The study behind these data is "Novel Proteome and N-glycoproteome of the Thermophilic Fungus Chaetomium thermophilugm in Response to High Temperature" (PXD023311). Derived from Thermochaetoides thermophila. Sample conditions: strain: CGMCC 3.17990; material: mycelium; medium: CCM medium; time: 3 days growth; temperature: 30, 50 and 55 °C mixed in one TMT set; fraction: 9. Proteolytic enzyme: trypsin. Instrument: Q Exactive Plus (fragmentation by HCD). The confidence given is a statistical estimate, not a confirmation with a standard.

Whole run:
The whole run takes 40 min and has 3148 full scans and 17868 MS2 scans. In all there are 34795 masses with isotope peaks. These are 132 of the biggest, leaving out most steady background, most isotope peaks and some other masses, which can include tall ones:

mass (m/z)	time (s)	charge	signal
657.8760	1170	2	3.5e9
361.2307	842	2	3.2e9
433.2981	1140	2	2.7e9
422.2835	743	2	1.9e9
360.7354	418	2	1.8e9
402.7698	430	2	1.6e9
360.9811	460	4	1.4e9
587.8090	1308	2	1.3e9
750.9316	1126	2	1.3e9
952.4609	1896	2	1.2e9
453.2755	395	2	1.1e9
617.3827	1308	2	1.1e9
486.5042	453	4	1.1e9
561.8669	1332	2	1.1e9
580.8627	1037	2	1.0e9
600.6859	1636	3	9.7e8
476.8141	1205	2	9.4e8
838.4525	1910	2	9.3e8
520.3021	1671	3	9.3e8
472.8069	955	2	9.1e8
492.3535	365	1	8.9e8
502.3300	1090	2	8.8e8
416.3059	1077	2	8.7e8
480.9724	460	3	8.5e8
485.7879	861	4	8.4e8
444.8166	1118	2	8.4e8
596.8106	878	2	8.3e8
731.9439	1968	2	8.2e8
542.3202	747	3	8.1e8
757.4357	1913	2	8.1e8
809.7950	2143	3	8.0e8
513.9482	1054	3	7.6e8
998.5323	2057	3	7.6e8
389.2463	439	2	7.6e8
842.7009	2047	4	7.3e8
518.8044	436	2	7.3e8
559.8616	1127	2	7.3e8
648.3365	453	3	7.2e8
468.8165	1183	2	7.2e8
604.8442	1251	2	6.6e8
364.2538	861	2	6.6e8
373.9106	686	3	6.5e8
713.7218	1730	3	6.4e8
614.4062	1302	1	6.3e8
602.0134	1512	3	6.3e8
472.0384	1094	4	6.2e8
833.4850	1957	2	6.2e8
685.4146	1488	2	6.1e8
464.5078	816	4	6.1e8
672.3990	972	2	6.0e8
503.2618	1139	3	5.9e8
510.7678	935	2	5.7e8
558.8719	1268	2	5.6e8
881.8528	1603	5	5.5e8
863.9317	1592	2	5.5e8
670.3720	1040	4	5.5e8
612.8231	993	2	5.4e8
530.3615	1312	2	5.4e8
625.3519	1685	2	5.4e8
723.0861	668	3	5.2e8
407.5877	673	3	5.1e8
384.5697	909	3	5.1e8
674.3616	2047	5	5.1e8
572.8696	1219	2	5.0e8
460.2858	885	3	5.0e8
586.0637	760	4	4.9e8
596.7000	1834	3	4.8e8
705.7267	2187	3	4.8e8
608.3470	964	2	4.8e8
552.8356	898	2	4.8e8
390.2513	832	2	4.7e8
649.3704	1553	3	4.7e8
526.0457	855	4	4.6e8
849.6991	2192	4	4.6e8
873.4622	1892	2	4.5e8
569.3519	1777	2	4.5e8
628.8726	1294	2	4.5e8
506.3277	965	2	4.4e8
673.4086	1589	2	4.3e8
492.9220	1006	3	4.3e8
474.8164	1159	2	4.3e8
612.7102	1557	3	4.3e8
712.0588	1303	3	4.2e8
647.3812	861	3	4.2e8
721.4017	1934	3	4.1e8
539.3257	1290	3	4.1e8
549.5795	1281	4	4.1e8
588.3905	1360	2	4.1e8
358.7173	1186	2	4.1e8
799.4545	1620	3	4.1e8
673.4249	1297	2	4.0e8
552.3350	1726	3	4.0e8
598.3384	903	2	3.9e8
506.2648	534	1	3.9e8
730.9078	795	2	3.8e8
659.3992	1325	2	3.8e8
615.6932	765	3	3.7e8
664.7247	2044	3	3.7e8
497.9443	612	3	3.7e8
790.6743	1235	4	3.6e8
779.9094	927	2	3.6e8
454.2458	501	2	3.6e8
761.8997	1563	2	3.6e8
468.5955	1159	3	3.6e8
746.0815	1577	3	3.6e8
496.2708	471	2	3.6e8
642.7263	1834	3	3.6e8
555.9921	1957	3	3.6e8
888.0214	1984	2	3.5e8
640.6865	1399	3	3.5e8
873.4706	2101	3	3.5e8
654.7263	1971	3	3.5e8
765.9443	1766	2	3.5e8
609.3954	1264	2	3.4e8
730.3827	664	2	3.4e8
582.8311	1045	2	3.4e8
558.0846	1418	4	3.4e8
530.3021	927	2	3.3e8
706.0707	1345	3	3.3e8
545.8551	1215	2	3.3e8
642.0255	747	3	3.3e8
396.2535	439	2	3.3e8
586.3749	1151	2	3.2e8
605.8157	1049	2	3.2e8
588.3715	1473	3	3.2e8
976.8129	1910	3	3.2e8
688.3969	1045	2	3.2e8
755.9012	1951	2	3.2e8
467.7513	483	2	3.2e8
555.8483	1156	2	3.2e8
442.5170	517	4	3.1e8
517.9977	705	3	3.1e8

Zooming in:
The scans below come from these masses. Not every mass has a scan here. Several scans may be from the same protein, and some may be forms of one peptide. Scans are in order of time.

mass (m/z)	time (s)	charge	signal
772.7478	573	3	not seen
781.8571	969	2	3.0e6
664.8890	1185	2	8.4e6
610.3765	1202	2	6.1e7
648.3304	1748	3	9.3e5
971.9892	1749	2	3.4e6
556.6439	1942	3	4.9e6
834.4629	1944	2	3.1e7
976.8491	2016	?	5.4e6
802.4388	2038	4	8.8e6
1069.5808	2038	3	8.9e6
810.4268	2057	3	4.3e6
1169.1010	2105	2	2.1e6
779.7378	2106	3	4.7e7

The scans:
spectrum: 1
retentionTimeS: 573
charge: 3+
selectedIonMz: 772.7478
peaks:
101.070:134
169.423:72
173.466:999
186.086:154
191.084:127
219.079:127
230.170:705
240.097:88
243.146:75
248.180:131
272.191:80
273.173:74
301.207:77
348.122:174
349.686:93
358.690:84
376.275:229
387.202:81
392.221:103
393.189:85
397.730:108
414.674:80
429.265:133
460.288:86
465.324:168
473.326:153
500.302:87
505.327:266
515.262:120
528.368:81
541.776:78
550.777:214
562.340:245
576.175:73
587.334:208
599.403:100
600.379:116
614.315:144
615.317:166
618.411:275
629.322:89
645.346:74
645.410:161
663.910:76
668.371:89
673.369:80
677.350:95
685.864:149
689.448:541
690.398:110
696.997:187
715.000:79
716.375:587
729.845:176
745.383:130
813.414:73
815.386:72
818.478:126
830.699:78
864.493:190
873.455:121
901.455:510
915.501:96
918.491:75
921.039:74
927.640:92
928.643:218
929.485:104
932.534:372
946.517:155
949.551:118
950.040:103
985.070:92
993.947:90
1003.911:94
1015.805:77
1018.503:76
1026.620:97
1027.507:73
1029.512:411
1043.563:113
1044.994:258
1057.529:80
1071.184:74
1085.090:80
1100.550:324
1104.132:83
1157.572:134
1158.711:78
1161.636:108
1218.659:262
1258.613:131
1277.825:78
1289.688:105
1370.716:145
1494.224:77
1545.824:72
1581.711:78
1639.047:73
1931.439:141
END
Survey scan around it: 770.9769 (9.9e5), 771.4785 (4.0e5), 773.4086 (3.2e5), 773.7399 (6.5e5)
Call: M(+15.99)AEAGIK(+229.16)PQAQQQQGEK(+229.16) (confidence 0.99)
From: Zinc finger domain-containing protein (CTHT_0018200, G0S2R6, Chaetomium thermophilum)
Annotated peaks: {"376.275": "y1", "505.327": "y2", "562.340": "y3", "690.398": "y4", "864.493": "y11²⁺", "921.039": "y12²⁺", "949.551": "y13²⁺", "985.070": "y14²⁺", "1085.090": "y16²⁺", "219.079": "b2", "348.122": "b3", "946.517": "b7", "1043.563": "b8", "1370.716": "b11", "685.864": "b11²⁺", "673.369": "y4-NH3", "1057.529": "y7-NH3", "929.485": "b7-NH3", "677.350": "b11-NH3²⁺", "191.084": "a2", "101.070": "imm Q", "230.170": "cleaved tag"}

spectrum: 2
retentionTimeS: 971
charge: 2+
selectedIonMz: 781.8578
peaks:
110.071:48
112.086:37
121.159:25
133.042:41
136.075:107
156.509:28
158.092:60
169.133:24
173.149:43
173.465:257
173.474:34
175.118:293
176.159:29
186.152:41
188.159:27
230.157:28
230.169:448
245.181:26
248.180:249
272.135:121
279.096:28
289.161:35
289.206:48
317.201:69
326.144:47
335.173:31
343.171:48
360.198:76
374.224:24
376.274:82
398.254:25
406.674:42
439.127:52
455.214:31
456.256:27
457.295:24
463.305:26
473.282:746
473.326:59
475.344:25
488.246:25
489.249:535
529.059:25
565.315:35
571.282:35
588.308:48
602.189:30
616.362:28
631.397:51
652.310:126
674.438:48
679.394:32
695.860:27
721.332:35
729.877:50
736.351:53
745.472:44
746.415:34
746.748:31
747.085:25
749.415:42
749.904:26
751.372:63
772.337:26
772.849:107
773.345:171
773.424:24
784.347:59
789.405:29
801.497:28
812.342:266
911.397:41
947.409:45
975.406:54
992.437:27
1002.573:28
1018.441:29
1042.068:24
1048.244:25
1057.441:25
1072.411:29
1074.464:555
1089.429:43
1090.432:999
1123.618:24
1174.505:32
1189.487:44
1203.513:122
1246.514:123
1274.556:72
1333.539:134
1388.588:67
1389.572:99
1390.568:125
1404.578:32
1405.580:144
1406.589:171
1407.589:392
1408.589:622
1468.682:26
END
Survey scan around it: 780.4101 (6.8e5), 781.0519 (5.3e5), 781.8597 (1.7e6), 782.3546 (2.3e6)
Call: (+229.16)-SGDYC(+57.02)YDIANR (confidence 0.99)
From: chitinase (CTHT_0012900, G0S1A4, Chaetomium thermophilum)
Annotated peaks: {"175.118": "y1", "289.161": "y2", "360.198": "y3", "473.282": "y4", "588.308": "y5", "751.372": "y6", "911.397": "y7", "1074.464": "y8", "1189.487": "y9", "1246.514": "y10", "317.201": "b1", "374.224": "b2", "489.249": "b3", "652.310": "b4", "812.342": "b5", "975.406": "b6", "1090.432": "b7", "1203.513": "b8", "1274.556": "b9", "1388.588": "b10", "158.092": "y1-NH3", "272.135": "y2-NH3", "343.171": "y3-NH3", "456.256": "y4-NH3", "571.282": "y5-NH3", "1057.441": "y8-NH3", "1072.411": "b7-H2O", "289.206": "a1", "784.347": "a5", "947.409": "a6", "772.849": "p-H2O²⁺", "773.345": "p-NH3²⁺", "279.096": "int DY", "439.127": "int DYC(+57.02)", "602.189": "int DYC(+57.02)Y", "112.086": "imm R-NH3", "133.042": "imm C(cam)", "136.075": "imm Y", "230.169": "cleaved tag"}

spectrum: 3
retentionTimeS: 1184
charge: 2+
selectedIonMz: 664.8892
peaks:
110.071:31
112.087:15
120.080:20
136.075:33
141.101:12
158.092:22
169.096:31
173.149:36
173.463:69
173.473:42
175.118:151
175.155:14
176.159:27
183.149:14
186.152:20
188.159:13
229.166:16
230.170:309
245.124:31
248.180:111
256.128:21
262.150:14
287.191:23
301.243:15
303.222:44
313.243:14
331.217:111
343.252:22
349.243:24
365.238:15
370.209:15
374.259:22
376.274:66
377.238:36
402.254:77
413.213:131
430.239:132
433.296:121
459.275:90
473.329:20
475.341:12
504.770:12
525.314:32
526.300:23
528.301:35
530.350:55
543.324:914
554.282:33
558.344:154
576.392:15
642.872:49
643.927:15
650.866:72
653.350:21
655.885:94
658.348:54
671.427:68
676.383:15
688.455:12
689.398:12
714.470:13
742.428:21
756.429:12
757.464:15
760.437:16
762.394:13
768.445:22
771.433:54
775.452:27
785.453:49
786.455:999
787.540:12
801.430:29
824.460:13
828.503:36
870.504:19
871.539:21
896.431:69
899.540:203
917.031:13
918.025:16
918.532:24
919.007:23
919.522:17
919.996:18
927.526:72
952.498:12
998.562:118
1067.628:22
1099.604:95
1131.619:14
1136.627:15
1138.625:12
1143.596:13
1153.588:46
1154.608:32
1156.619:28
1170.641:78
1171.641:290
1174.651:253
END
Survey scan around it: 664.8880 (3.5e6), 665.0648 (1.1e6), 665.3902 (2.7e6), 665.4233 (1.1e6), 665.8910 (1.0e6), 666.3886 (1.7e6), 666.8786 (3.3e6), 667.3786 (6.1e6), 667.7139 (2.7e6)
Call: (+229.16)-TAGVLDIPASR (confidence 0.99)
From: RNA binding protein (CTHT_0023360, G0S4S5, Chaetomium thermophilum)
Annotated peaks: {"175.118": "y1", "262.150": "y2", "430.239": "y4", "543.324": "y5", "658.348": "y6", "771.433": "y7", "870.504": "y8", "927.526": "y9", "998.562": "y10", "331.217": "b1", "402.254": "b2", "459.275": "b3", "558.344": "b4", "671.427": "b5", "786.455": "b6", "899.540": "b7", "1067.628": "b9", "158.092": "y1-NH3", "245.124": "y2-NH3", "413.213": "y4-NH3", "525.314": "y5-H2O", "526.300": "y5-NH3", "768.445": "b6-H2O", "303.222": "a1", "374.259": "a2", "530.350": "a4", "871.539": "a7", "655.885": "p-H2O²⁺", "141.101": "int PA-CO", "169.096": "int PA", "256.128": "int PAS", "112.087": "imm R-NH3", "230.170": "cleaved tag"}

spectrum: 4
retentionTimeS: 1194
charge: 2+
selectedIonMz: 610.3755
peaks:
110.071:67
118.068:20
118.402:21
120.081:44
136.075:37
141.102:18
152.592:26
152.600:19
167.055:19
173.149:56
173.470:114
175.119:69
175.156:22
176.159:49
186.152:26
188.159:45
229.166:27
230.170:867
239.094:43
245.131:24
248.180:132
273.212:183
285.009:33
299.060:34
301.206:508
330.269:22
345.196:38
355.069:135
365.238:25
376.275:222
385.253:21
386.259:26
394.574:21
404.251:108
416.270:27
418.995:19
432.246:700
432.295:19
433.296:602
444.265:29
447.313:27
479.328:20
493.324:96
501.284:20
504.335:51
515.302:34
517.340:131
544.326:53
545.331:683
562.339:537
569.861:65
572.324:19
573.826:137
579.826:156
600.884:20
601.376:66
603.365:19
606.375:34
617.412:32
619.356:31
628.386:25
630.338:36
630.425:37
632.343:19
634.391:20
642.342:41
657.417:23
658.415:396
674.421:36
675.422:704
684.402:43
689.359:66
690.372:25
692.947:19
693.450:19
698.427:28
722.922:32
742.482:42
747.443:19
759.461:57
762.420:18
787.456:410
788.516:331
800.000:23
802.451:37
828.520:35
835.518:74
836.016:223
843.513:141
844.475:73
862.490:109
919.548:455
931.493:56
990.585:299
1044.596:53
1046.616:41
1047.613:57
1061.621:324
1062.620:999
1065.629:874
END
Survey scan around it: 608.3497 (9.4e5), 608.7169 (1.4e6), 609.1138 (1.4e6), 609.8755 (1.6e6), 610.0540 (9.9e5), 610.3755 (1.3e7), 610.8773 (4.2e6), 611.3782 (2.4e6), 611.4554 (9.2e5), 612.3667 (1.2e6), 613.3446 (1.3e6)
Call: (+229.16)-AMIIEGK(+229.16) (confidence 0.99)
From: Glutathione reductase (CTHT_0001910, G0RZ70, Chaetomium thermophilum)
Annotated peaks: {"376.275": "y1", "433.296": "y2", "562.339": "y3", "675.422": "y4", "919.548": "y6", "301.206": "b1", "432.246": "b2", "545.331": "b3", "658.415": "b4", "787.456": "b5", "844.475": "b6", "416.270": "y2-NH3", "544.326": "y3-H2O", "657.417": "y4-H2O", "273.212": "a1", "404.251": "a2", "517.340": "a3", "759.461": "a5", "601.376": "p-H2O²⁺", "245.131": "int MI", "230.170": "cleaved tag"}

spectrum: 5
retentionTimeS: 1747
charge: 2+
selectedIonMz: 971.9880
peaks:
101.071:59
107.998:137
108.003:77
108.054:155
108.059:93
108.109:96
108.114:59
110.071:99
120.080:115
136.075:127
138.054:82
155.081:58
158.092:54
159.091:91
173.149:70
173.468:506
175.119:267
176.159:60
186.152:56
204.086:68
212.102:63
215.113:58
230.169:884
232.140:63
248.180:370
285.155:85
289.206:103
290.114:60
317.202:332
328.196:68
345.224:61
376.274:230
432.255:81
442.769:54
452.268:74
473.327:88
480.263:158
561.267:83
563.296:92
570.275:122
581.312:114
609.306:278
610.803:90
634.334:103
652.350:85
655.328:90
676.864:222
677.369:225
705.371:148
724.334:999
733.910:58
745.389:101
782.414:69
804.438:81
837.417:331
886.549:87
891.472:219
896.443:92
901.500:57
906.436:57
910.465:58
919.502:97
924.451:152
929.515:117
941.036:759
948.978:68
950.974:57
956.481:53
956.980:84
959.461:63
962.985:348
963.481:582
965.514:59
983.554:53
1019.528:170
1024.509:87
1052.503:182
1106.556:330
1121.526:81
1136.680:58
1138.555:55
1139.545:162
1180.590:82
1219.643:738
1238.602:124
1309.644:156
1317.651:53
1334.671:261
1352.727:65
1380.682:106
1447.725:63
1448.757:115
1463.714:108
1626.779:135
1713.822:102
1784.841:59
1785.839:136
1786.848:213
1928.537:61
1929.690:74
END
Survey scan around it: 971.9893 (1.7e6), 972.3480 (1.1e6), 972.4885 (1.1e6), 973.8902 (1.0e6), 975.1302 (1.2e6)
Call: (+229.16)-SYEDLSQSVAAMSLGR (confidence 0.99)
From: RNA binding protein (CTHT_0023360, G0S4S5, Chaetomium thermophilum)
Annotated peaks: {"175.119": "y1", "232.140": "y2", "345.224": "y3", "432.255": "y4", "563.296": "y5", "634.334": "y6", "705.371": "y7", "804.438": "y8", "891.472": "y9", "1019.528": "y10", "1106.556": "y11", "1219.643": "y12", "1334.671": "y13", "1463.714": "y14", "1626.779": "y15", "317.202": "b1", "480.263": "b2", "609.306": "b3", "724.334": "b4", "837.417": "b5", "924.451": "b6", "1052.503": "b7", "1139.545": "b8", "1238.602": "b9", "1309.644": "b10", "1380.682": "b11", "158.092": "y1-NH3", "215.113": "y2-NH3", "328.196": "y3-NH3", "1317.651": "y13-NH3", "906.436": "b6-H2O", "1121.526": "b8-H2O", "289.206": "a1", "452.268": "a2", "581.312": "a3", "1024.509": "a7", "962.985": "p-H2O²⁺", "963.481": "p-NH3²⁺", "290.114": "int AMS", "101.071": "imm Q", "136.075": "imm Y", "230.169": "cleaved tag"}

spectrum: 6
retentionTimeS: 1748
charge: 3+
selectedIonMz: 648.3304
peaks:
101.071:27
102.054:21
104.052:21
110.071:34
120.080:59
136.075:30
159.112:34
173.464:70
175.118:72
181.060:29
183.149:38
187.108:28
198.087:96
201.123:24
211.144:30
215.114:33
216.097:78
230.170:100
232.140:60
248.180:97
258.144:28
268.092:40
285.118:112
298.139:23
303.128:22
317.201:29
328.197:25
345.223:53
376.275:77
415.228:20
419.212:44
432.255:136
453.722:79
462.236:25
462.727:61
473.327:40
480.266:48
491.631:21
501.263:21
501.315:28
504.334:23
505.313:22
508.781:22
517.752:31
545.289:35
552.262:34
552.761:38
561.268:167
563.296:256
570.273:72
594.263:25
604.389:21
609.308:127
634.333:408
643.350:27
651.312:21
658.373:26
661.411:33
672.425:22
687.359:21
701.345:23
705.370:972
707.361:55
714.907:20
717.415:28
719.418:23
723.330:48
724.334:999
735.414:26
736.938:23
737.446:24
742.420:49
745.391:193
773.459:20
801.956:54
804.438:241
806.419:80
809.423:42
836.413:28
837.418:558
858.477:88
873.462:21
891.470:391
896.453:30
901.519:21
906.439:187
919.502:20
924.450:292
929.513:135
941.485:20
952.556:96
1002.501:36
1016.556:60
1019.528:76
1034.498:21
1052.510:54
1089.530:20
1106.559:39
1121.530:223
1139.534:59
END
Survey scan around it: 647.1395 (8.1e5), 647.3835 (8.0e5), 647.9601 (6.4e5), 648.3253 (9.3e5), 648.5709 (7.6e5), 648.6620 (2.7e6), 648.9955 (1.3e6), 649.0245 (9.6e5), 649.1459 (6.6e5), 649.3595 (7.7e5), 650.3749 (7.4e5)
Same neutral mass as scan 5, in a different charge state and at about the same time. Shared peaks include scan 5's y4, y5, y6, y7, y8, y9, y10 and y11.
Call: (+229.16)-SYEDLSQSVAAMSLGR (confidence 0.99)
From: RNA binding protein (CTHT_0023360, G0S4S5, Chaetomium thermophilum)
Annotated peaks: {"175.118": "y1", "232.140": "y2", "345.223": "y3", "432.255": "y4", "563.296": "y5", "634.333": "y6", "705.370": "y7", "804.438": "y8", "891.470": "y9", "1019.528": "y10", "1106.559": "y11", "317.201": "b1", "480.266": "b2", "609.308": "b3", "724.334": "b4", "837.418": "b5", "924.450": "b6", "1052.510": "b7", "1139.534": "b8", "215.114": "y2-NH3", "328.197": "y3-NH3", "415.228": "y4-NH3", "545.289": "y5-H2O", "687.359": "y7-H2O", "873.462": "y9-H2O", "1002.501": "y10-NH3", "501.263": "y10-H2O²⁺", "1089.530": "y11-NH3", "906.439": "b6-H2O", "1034.498": "b7-H2O", "1121.530": "b8-H2O", "809.423": "a5", "896.453": "a6", "159.112": "int SV-CO", "187.108": "int SV", "198.087": "int SQ-H2O", "201.123": "int LS", "216.097": "int SQ", "258.144": "int SVA", "285.118": "int SQS-H2O", "303.128": "int SQS", "101.071": "imm Q", "102.054": "imm E", "104.052": "imm M", "136.075": "imm Y", "230.170": "cleaved tag"}

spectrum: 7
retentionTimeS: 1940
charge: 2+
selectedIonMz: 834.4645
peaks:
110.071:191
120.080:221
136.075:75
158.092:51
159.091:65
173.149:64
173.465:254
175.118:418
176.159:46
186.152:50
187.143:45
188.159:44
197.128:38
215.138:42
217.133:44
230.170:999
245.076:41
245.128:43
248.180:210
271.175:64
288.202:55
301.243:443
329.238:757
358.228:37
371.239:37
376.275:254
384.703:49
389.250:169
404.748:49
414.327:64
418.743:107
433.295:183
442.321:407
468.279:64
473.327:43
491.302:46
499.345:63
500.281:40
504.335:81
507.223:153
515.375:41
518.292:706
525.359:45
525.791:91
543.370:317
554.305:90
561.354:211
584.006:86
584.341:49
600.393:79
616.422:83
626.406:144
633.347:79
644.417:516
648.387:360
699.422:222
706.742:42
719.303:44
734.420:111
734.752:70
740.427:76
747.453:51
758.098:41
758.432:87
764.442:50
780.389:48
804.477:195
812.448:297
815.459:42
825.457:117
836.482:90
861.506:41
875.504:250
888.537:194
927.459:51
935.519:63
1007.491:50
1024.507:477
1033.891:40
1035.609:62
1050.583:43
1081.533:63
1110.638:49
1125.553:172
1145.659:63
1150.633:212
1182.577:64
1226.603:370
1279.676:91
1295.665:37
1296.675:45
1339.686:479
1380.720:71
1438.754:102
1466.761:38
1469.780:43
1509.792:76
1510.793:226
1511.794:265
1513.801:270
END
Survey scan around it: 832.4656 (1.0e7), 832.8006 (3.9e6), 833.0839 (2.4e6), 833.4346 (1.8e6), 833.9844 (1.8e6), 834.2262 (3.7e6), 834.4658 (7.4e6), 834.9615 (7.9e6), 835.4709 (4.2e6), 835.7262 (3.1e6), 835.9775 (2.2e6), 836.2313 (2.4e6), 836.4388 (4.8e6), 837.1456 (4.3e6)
Call: (+229.16)-VLTTPFFDETIR (confidence 0.99)
From: RNA binding protein (CTHT_0023360, G0S4S5, Chaetomium thermophilum)
Annotated peaks: {"175.118": "y1", "288.202": "y2", "389.250": "y3", "518.292": "y4", "780.389": "y6", "927.459": "y7", "1024.507": "y8", "1125.553": "y9", "1226.603": "y10", "1339.686": "y11", "329.238": "b1", "442.321": "b2", "543.370": "b3", "644.417": "b4", "888.537": "b6", "1035.609": "b7", "1150.633": "b8", "1279.676": "b9", "1380.720": "b10", "158.092": "y1-NH3", "271.175": "y2-NH3", "371.239": "y3-H2O", "500.281": "y4-H2O", "525.359": "b3-H2O", "626.406": "b4-H2O", "301.243": "a1", "414.327": "a2", "515.375": "a3", "616.422": "a4", "825.457": "p-H2O²⁺", "187.143": "int LT-CO", "197.128": "int LT-H2O", "215.138": "int LT", "217.133": "int PF-CO", "245.076": "int DE", "245.128": "int PF", "507.223": "int PFFD", "120.080": "imm F", "230.170": "cleaved tag"}

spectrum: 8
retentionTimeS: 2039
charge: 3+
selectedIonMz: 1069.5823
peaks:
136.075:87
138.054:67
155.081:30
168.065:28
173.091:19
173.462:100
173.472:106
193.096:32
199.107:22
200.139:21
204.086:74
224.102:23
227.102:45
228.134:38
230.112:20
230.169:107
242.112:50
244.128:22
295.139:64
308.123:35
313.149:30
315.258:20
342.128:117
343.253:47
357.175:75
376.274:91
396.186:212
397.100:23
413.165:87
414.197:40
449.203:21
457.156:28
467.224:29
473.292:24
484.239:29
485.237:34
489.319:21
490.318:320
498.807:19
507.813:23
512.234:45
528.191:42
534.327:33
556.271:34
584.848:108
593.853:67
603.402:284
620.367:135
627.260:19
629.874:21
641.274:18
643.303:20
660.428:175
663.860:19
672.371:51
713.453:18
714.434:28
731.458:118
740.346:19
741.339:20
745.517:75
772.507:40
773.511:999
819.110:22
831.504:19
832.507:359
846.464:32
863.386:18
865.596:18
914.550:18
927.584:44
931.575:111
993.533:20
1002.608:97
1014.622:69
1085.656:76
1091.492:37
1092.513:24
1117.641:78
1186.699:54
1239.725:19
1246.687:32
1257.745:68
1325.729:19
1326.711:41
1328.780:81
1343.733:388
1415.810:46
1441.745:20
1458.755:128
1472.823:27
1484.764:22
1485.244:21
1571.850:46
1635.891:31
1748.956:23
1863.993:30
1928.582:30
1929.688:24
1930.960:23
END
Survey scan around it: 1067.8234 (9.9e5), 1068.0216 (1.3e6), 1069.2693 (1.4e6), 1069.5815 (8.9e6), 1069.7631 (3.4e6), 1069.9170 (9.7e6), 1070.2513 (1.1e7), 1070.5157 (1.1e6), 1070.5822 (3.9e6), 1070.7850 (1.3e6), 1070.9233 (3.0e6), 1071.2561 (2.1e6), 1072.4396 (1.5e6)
Call: (+229.16)-IFIGLPGSATAASGYLDPEDAVTQINK(+229.16) (confidence 0.99)
From: chitinase (CTHT_0012900, G0S1A4, Chaetomium thermophilum)
Annotated peaks: {"376.274": "y1", "731.458": "y4", "832.507": "y5", "931.575": "y6", "1002.608": "y7", "1117.641": "y8", "1246.687": "y9", "1343.733": "y10", "672.371": "y10²⁺", "1458.755": "y11", "1571.850": "y12", "343.253": "b1", "490.318": "b2", "603.402": "b3", "660.428": "b4", "773.511": "b5", "927.584": "b7", "1014.622": "b8", "1085.656": "b9", "1186.699": "b10", "1257.745": "b11", "1328.780": "b12", "1415.810": "b13", "1472.823": "b14", "1635.891": "b15", "1748.956": "b16", "1863.993": "b17", "473.292": "y2-NH3", "713.453": "y4-H2O", "714.434": "y4-NH3", "914.550": "y6-NH3", "1325.729": "y10-H2O", "1326.711": "y10-NH3", "663.860": "y10-NH3²⁺", "1441.745": "y11-NH3", "1239.725": "b11-H2O", "315.258": "a1", "745.517": "a5", "155.081": "int PG", "173.091": "int AT", "199.107": "int PE-CO", "200.139": "int IN-CO", "224.102": "int PGS-H2O", "227.102": "int PE", "228.134": "int IN", "230.112": "int TQ", "242.112": "int PGS", "244.128": "int ATA", "308.123": "int SGY", "313.149": "int PGSA", "342.128": "int DPE", "413.165": "int PEDA", "414.197": "int PGSAT", "449.203": "int GYLD", "457.156": "int DPED", "485.237": "int PGSATA", "512.234": "int PEDAV", "136.075": "imm Y", "230.169": "cleaved tag"}

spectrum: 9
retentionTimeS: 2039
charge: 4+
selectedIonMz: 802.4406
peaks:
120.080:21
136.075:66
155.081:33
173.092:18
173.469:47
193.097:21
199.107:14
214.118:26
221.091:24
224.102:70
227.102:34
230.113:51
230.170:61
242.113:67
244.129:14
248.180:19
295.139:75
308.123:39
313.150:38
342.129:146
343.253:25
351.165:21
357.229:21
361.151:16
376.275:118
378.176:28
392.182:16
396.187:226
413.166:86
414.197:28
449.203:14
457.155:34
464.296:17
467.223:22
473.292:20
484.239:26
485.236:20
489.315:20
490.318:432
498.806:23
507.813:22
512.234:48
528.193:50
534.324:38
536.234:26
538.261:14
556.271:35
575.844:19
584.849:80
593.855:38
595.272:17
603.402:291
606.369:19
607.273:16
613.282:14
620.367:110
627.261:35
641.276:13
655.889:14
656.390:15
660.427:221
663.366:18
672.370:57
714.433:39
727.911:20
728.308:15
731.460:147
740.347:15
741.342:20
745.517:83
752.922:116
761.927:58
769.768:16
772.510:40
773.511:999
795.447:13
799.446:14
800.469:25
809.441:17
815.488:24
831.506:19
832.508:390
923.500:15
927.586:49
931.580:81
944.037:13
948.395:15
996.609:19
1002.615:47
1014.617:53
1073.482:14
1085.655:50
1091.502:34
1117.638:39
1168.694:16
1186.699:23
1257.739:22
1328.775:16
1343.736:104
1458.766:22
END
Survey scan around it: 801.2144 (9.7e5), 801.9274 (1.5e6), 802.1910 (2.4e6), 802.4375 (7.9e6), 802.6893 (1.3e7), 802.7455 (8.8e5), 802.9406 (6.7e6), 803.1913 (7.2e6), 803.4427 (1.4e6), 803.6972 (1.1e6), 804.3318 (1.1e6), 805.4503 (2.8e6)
The same neutral mass as scan 8, in a different charge state and at about the same time. Shared peaks include that scan's y4, y5, y6, y7, y8, y10, y10²⁺ and y11.
Call: (+229.16)-IFIGLPGSATAASGYLDPEDAVTQINK(+229.16) (confidence 0.99)
From: chitinase (CTHT_0012900, G0S1A4, Chaetomium thermophilum)
Annotated peaks: {"376.275": "y1", "731.460": "y4", "832.508": "y5", "931.580": "y6", "1002.615": "y7", "1117.638": "y8", "1343.736": "y10", "672.370": "y10²⁺", "1458.766": "y11", "343.253": "b1", "490.318": "b2", "603.402": "b3", "660.427": "b4", "773.511": "b5", "927.586": "b7", "1014.617": "b8", "1085.655": "b9", "1186.699": "b10", "1257.739": "b11", "1328.775": "b12", "473.292": "y2-NH3", "714.433": "y4-NH3", "815.488": "y5-NH3", "663.366": "y10-H2O²⁺", "996.609": "b8-H2O", "1168.694": "b10-H2O", "745.517": "a5", "155.081": "int PG", "173.092": "int AT", "193.097": "int GY-CO", "199.107": "int PE-CO", "221.091": "int GY", "224.102": "int PGS-H2O", "227.102": "int PE", "230.113": "int TQ", "242.113": "int PGS", "244.129": "int ATA", "308.123": "int SGY", "313.150": "int PGSA", "342.129": "int DPE", "392.182": "int YLD", "413.166": "int PEDA", "414.197": "int PGSAT", "449.203": "int GYLD", "457.155": "int DPED", "485.236": "int PGSATA", "512.234": "int PEDAV", "613.282": "int PEDAVT", "120.080": "imm F", "136.075": "imm Y", "230.170": "cleaved tag"}

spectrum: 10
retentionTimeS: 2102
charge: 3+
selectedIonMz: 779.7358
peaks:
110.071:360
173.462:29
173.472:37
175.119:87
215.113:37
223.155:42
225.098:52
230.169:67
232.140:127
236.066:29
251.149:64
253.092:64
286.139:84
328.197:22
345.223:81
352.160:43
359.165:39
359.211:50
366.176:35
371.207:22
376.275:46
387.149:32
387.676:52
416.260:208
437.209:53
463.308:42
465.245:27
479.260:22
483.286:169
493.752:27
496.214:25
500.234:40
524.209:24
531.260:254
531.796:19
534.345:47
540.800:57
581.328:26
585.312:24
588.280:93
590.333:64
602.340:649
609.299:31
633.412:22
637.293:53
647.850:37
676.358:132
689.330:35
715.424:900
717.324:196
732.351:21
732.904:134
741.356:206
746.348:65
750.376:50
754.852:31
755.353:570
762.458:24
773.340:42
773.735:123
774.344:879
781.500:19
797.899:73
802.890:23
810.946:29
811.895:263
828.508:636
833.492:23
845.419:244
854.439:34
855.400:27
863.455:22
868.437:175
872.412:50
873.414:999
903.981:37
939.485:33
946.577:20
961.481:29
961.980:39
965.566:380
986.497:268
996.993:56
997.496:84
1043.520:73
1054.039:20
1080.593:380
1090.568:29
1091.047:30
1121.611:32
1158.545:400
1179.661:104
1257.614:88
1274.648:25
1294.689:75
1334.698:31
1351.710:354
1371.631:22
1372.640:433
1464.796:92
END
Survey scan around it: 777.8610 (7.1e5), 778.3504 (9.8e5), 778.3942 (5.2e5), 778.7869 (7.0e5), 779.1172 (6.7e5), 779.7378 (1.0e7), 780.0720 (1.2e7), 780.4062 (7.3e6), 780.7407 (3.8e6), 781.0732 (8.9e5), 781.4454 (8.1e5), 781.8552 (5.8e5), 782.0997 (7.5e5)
Call: (+229.16)-EGDGEGVIGDVDHLIWAIGR (confidence 0.99)
From: Glutathione reductase (CTHT_0001910, G0RZ70, Chaetomium thermophilum)
Annotated peaks: {"175.119": "y1", "232.140": "y2", "345.223": "y3", "416.260": "y4", "602.340": "y5", "715.424": "y6", "828.508": "y7", "965.566": "y8", "483.286": "y8²⁺", "1080.593": "y9", "540.800": "y9²⁺", "1179.661": "y10", "590.333": "y10²⁺", "1294.689": "y11", "647.850": "y11²⁺", "1351.710": "y12", "676.358": "y12²⁺", "1464.796": "y13", "732.904": "y13²⁺", "810.946": "y15²⁺", "903.981": "y17²⁺", "359.211": "b1", "531.260": "b3", "588.280": "b4", "717.324": "b5", "774.344": "b6", "873.414": "b7", "986.497": "b8", "1043.520": "b9", "1158.545": "b10", "1257.614": "b11", "1372.640": "b12", "755.353": "b13²⁺", "811.895": "b14²⁺", "868.437": "b15²⁺", "961.481": "b16²⁺", "996.993": "b17²⁺", "215.113": "y2-NH3", "328.197": "y3-NH3", "585.312": "y5-NH3", "531.796": "y9-H2O²⁺", "581.328": "y10-H2O²⁺", "855.400": "b7-H2O", "746.348": "b13-H2O²⁺", "802.890": "b14-H2O²⁺", "689.330": "a5", "845.419": "a7", "773.735": "p-H2O³⁺", "223.155": "int HL-CO", "225.098": "int DH-CO", "251.149": "int HL", "253.092": "int DH", "286.139": "int EGV", "352.160": "int VDH", "366.176": "int DHL", "371.207": "int IWA", "387.149": "int GDVD", "465.245": "int VDHL", "479.260": "int DHLI", "110.071": "imm H", "230.169": "cleaved tag", "961.980": "b16²⁺ isotope", "997.496": "b17²⁺ isotope"}

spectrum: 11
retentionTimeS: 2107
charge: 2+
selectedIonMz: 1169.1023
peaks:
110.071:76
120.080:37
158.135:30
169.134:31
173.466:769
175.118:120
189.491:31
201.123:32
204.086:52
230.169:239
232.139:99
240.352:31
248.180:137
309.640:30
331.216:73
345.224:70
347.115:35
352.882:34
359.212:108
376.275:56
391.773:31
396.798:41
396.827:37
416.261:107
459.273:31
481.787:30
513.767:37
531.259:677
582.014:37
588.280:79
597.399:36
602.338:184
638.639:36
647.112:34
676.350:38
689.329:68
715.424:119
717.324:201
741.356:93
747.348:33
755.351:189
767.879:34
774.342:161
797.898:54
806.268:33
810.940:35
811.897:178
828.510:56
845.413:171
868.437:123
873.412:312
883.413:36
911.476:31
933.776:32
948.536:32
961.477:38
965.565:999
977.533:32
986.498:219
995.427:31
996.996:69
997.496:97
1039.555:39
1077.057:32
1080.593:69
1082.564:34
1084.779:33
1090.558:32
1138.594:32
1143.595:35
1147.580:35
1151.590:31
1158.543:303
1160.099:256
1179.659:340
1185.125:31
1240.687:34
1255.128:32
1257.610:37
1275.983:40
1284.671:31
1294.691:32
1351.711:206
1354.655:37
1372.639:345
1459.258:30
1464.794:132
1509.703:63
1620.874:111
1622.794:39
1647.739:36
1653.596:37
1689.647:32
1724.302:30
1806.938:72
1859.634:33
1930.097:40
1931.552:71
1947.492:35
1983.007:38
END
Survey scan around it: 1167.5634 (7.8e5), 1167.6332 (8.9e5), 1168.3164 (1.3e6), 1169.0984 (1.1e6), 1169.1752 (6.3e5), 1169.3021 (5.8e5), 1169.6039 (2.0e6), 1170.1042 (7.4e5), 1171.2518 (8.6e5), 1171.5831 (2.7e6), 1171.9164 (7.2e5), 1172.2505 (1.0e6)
The same neutral mass as scan 10, at another charge and at about the same time. Shared peaks include that scan's y8, y9, y10, y11, y12, y12²⁺, y13 and y15²⁺.
Call: (+229.16)-EGDGEGVIGDVDHLIWAIGR (confidence 0.99)
From: Glutathione reductase (CTHT_0001910, G0RZ70, Chaetomium thermophilum)
Annotated peaks: {"175.118": "y1", "232.139": "y2", "345.224": "y3", "416.261": "y4", "602.338": "y5", "715.424": "y6", "828.510": "y7", "965.565": "y8", "1080.593": "y9", "1179.659": "y10", "1294.691": "y11", "1351.711": "y12", "676.350": "y12²⁺", "1464.794": "y13", "1620.874": "y15", "810.940": "y15²⁺", "1806.938": "y17", "359.212": "b1", "531.259": "b3", "588.280": "b4", "717.324": "b5", "774.342": "b6", "873.412": "b7", "986.498": "b8", "1158.543": "b10", "1257.610": "b11", "1372.639": "b12", "1509.703": "b13", "755.351": "b13²⁺", "1622.794": "b14", "811.897": "b14²⁺", "868.437": "b15²⁺", "961.477": "b16²⁺", "996.996": "b17²⁺", "948.536": "y8-NH3", "331.216": "a1", "689.329": "a5", "845.413": "a7", "1160.099": "p-H2O²⁺", "110.071": "imm H", "230.169": "cleaved tag", "997.496": "b17²⁺ isotope"}

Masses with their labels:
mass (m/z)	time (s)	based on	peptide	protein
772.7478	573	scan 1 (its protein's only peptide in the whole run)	M(+15.99)AEAGIK(+229.16)PQAQQQQGEK(+229.16)	Zinc finger domain-containing protein (G0S2R6) (rests on one peptide)
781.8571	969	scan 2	(+229.16)-SGDYC(+57.02)YDIANR	chitinase (G0S1A4)
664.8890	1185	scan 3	(+229.16)-TAGVLDIPASR	RNA binding protein (G0S4S5)
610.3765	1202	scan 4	(+229.16)-AMIIEGK(+229.16)	Glutathione reductase (G0RZ70)
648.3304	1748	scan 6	(+229.16)-SYEDLSQSVAAMSLGR	RNA binding protein (G0S4S5)
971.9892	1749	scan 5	(+229.16)-SYEDLSQSVAAMSLGR	RNA binding protein (G0S4S5)
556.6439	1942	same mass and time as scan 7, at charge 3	(+229.16)-VLTTPFFDETIR	RNA binding protein (G0S4S5)
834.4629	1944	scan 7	(+229.16)-VLTTPFFDETIR	RNA binding protein (G0S4S5)
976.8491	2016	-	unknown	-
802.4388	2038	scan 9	(+229.16)-IFIGLPGSATAASGYLDPEDAVTQINK(+229.16)	chitinase (G0S1A4)
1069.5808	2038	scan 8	(+229.16)-IFIGLPGSATAASGYLDPEDAVTQINK(+229.16)	chitinase (G0S1A4)
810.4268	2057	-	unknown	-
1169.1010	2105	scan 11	(+229.16)-EGDGEGVIGDVDHLIWAIGR	Glutathione reductase (G0RZ70)
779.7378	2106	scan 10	(+229.16)-EGDGEGVIGDVDHLIWAIGR	Glutathione reductase (G0RZ70)

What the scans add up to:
- Scans 2, 8 and 9: 2 peptides of chitinase (CTHT_0012900, G0S1A4, Chaetomium thermophilum). These scans cover residues 275-301 and 363-373 of its 908 residues.
- Scans 3, 5, 6 and 7: 3 peptides of RNA binding protein (CTHT_0023360, G0S4S5, Chaetomium thermophilum). These scans cover residues 374-384, 412-427 and 903-914 of its 1192 residues.
- Scans 4, 10 and 11: 2 peptides of Glutathione reductase (CTHT_0001910, G0RZ70, Chaetomium thermophilum). These scans cover residues 34-40 and 259-278 of its 469 residues.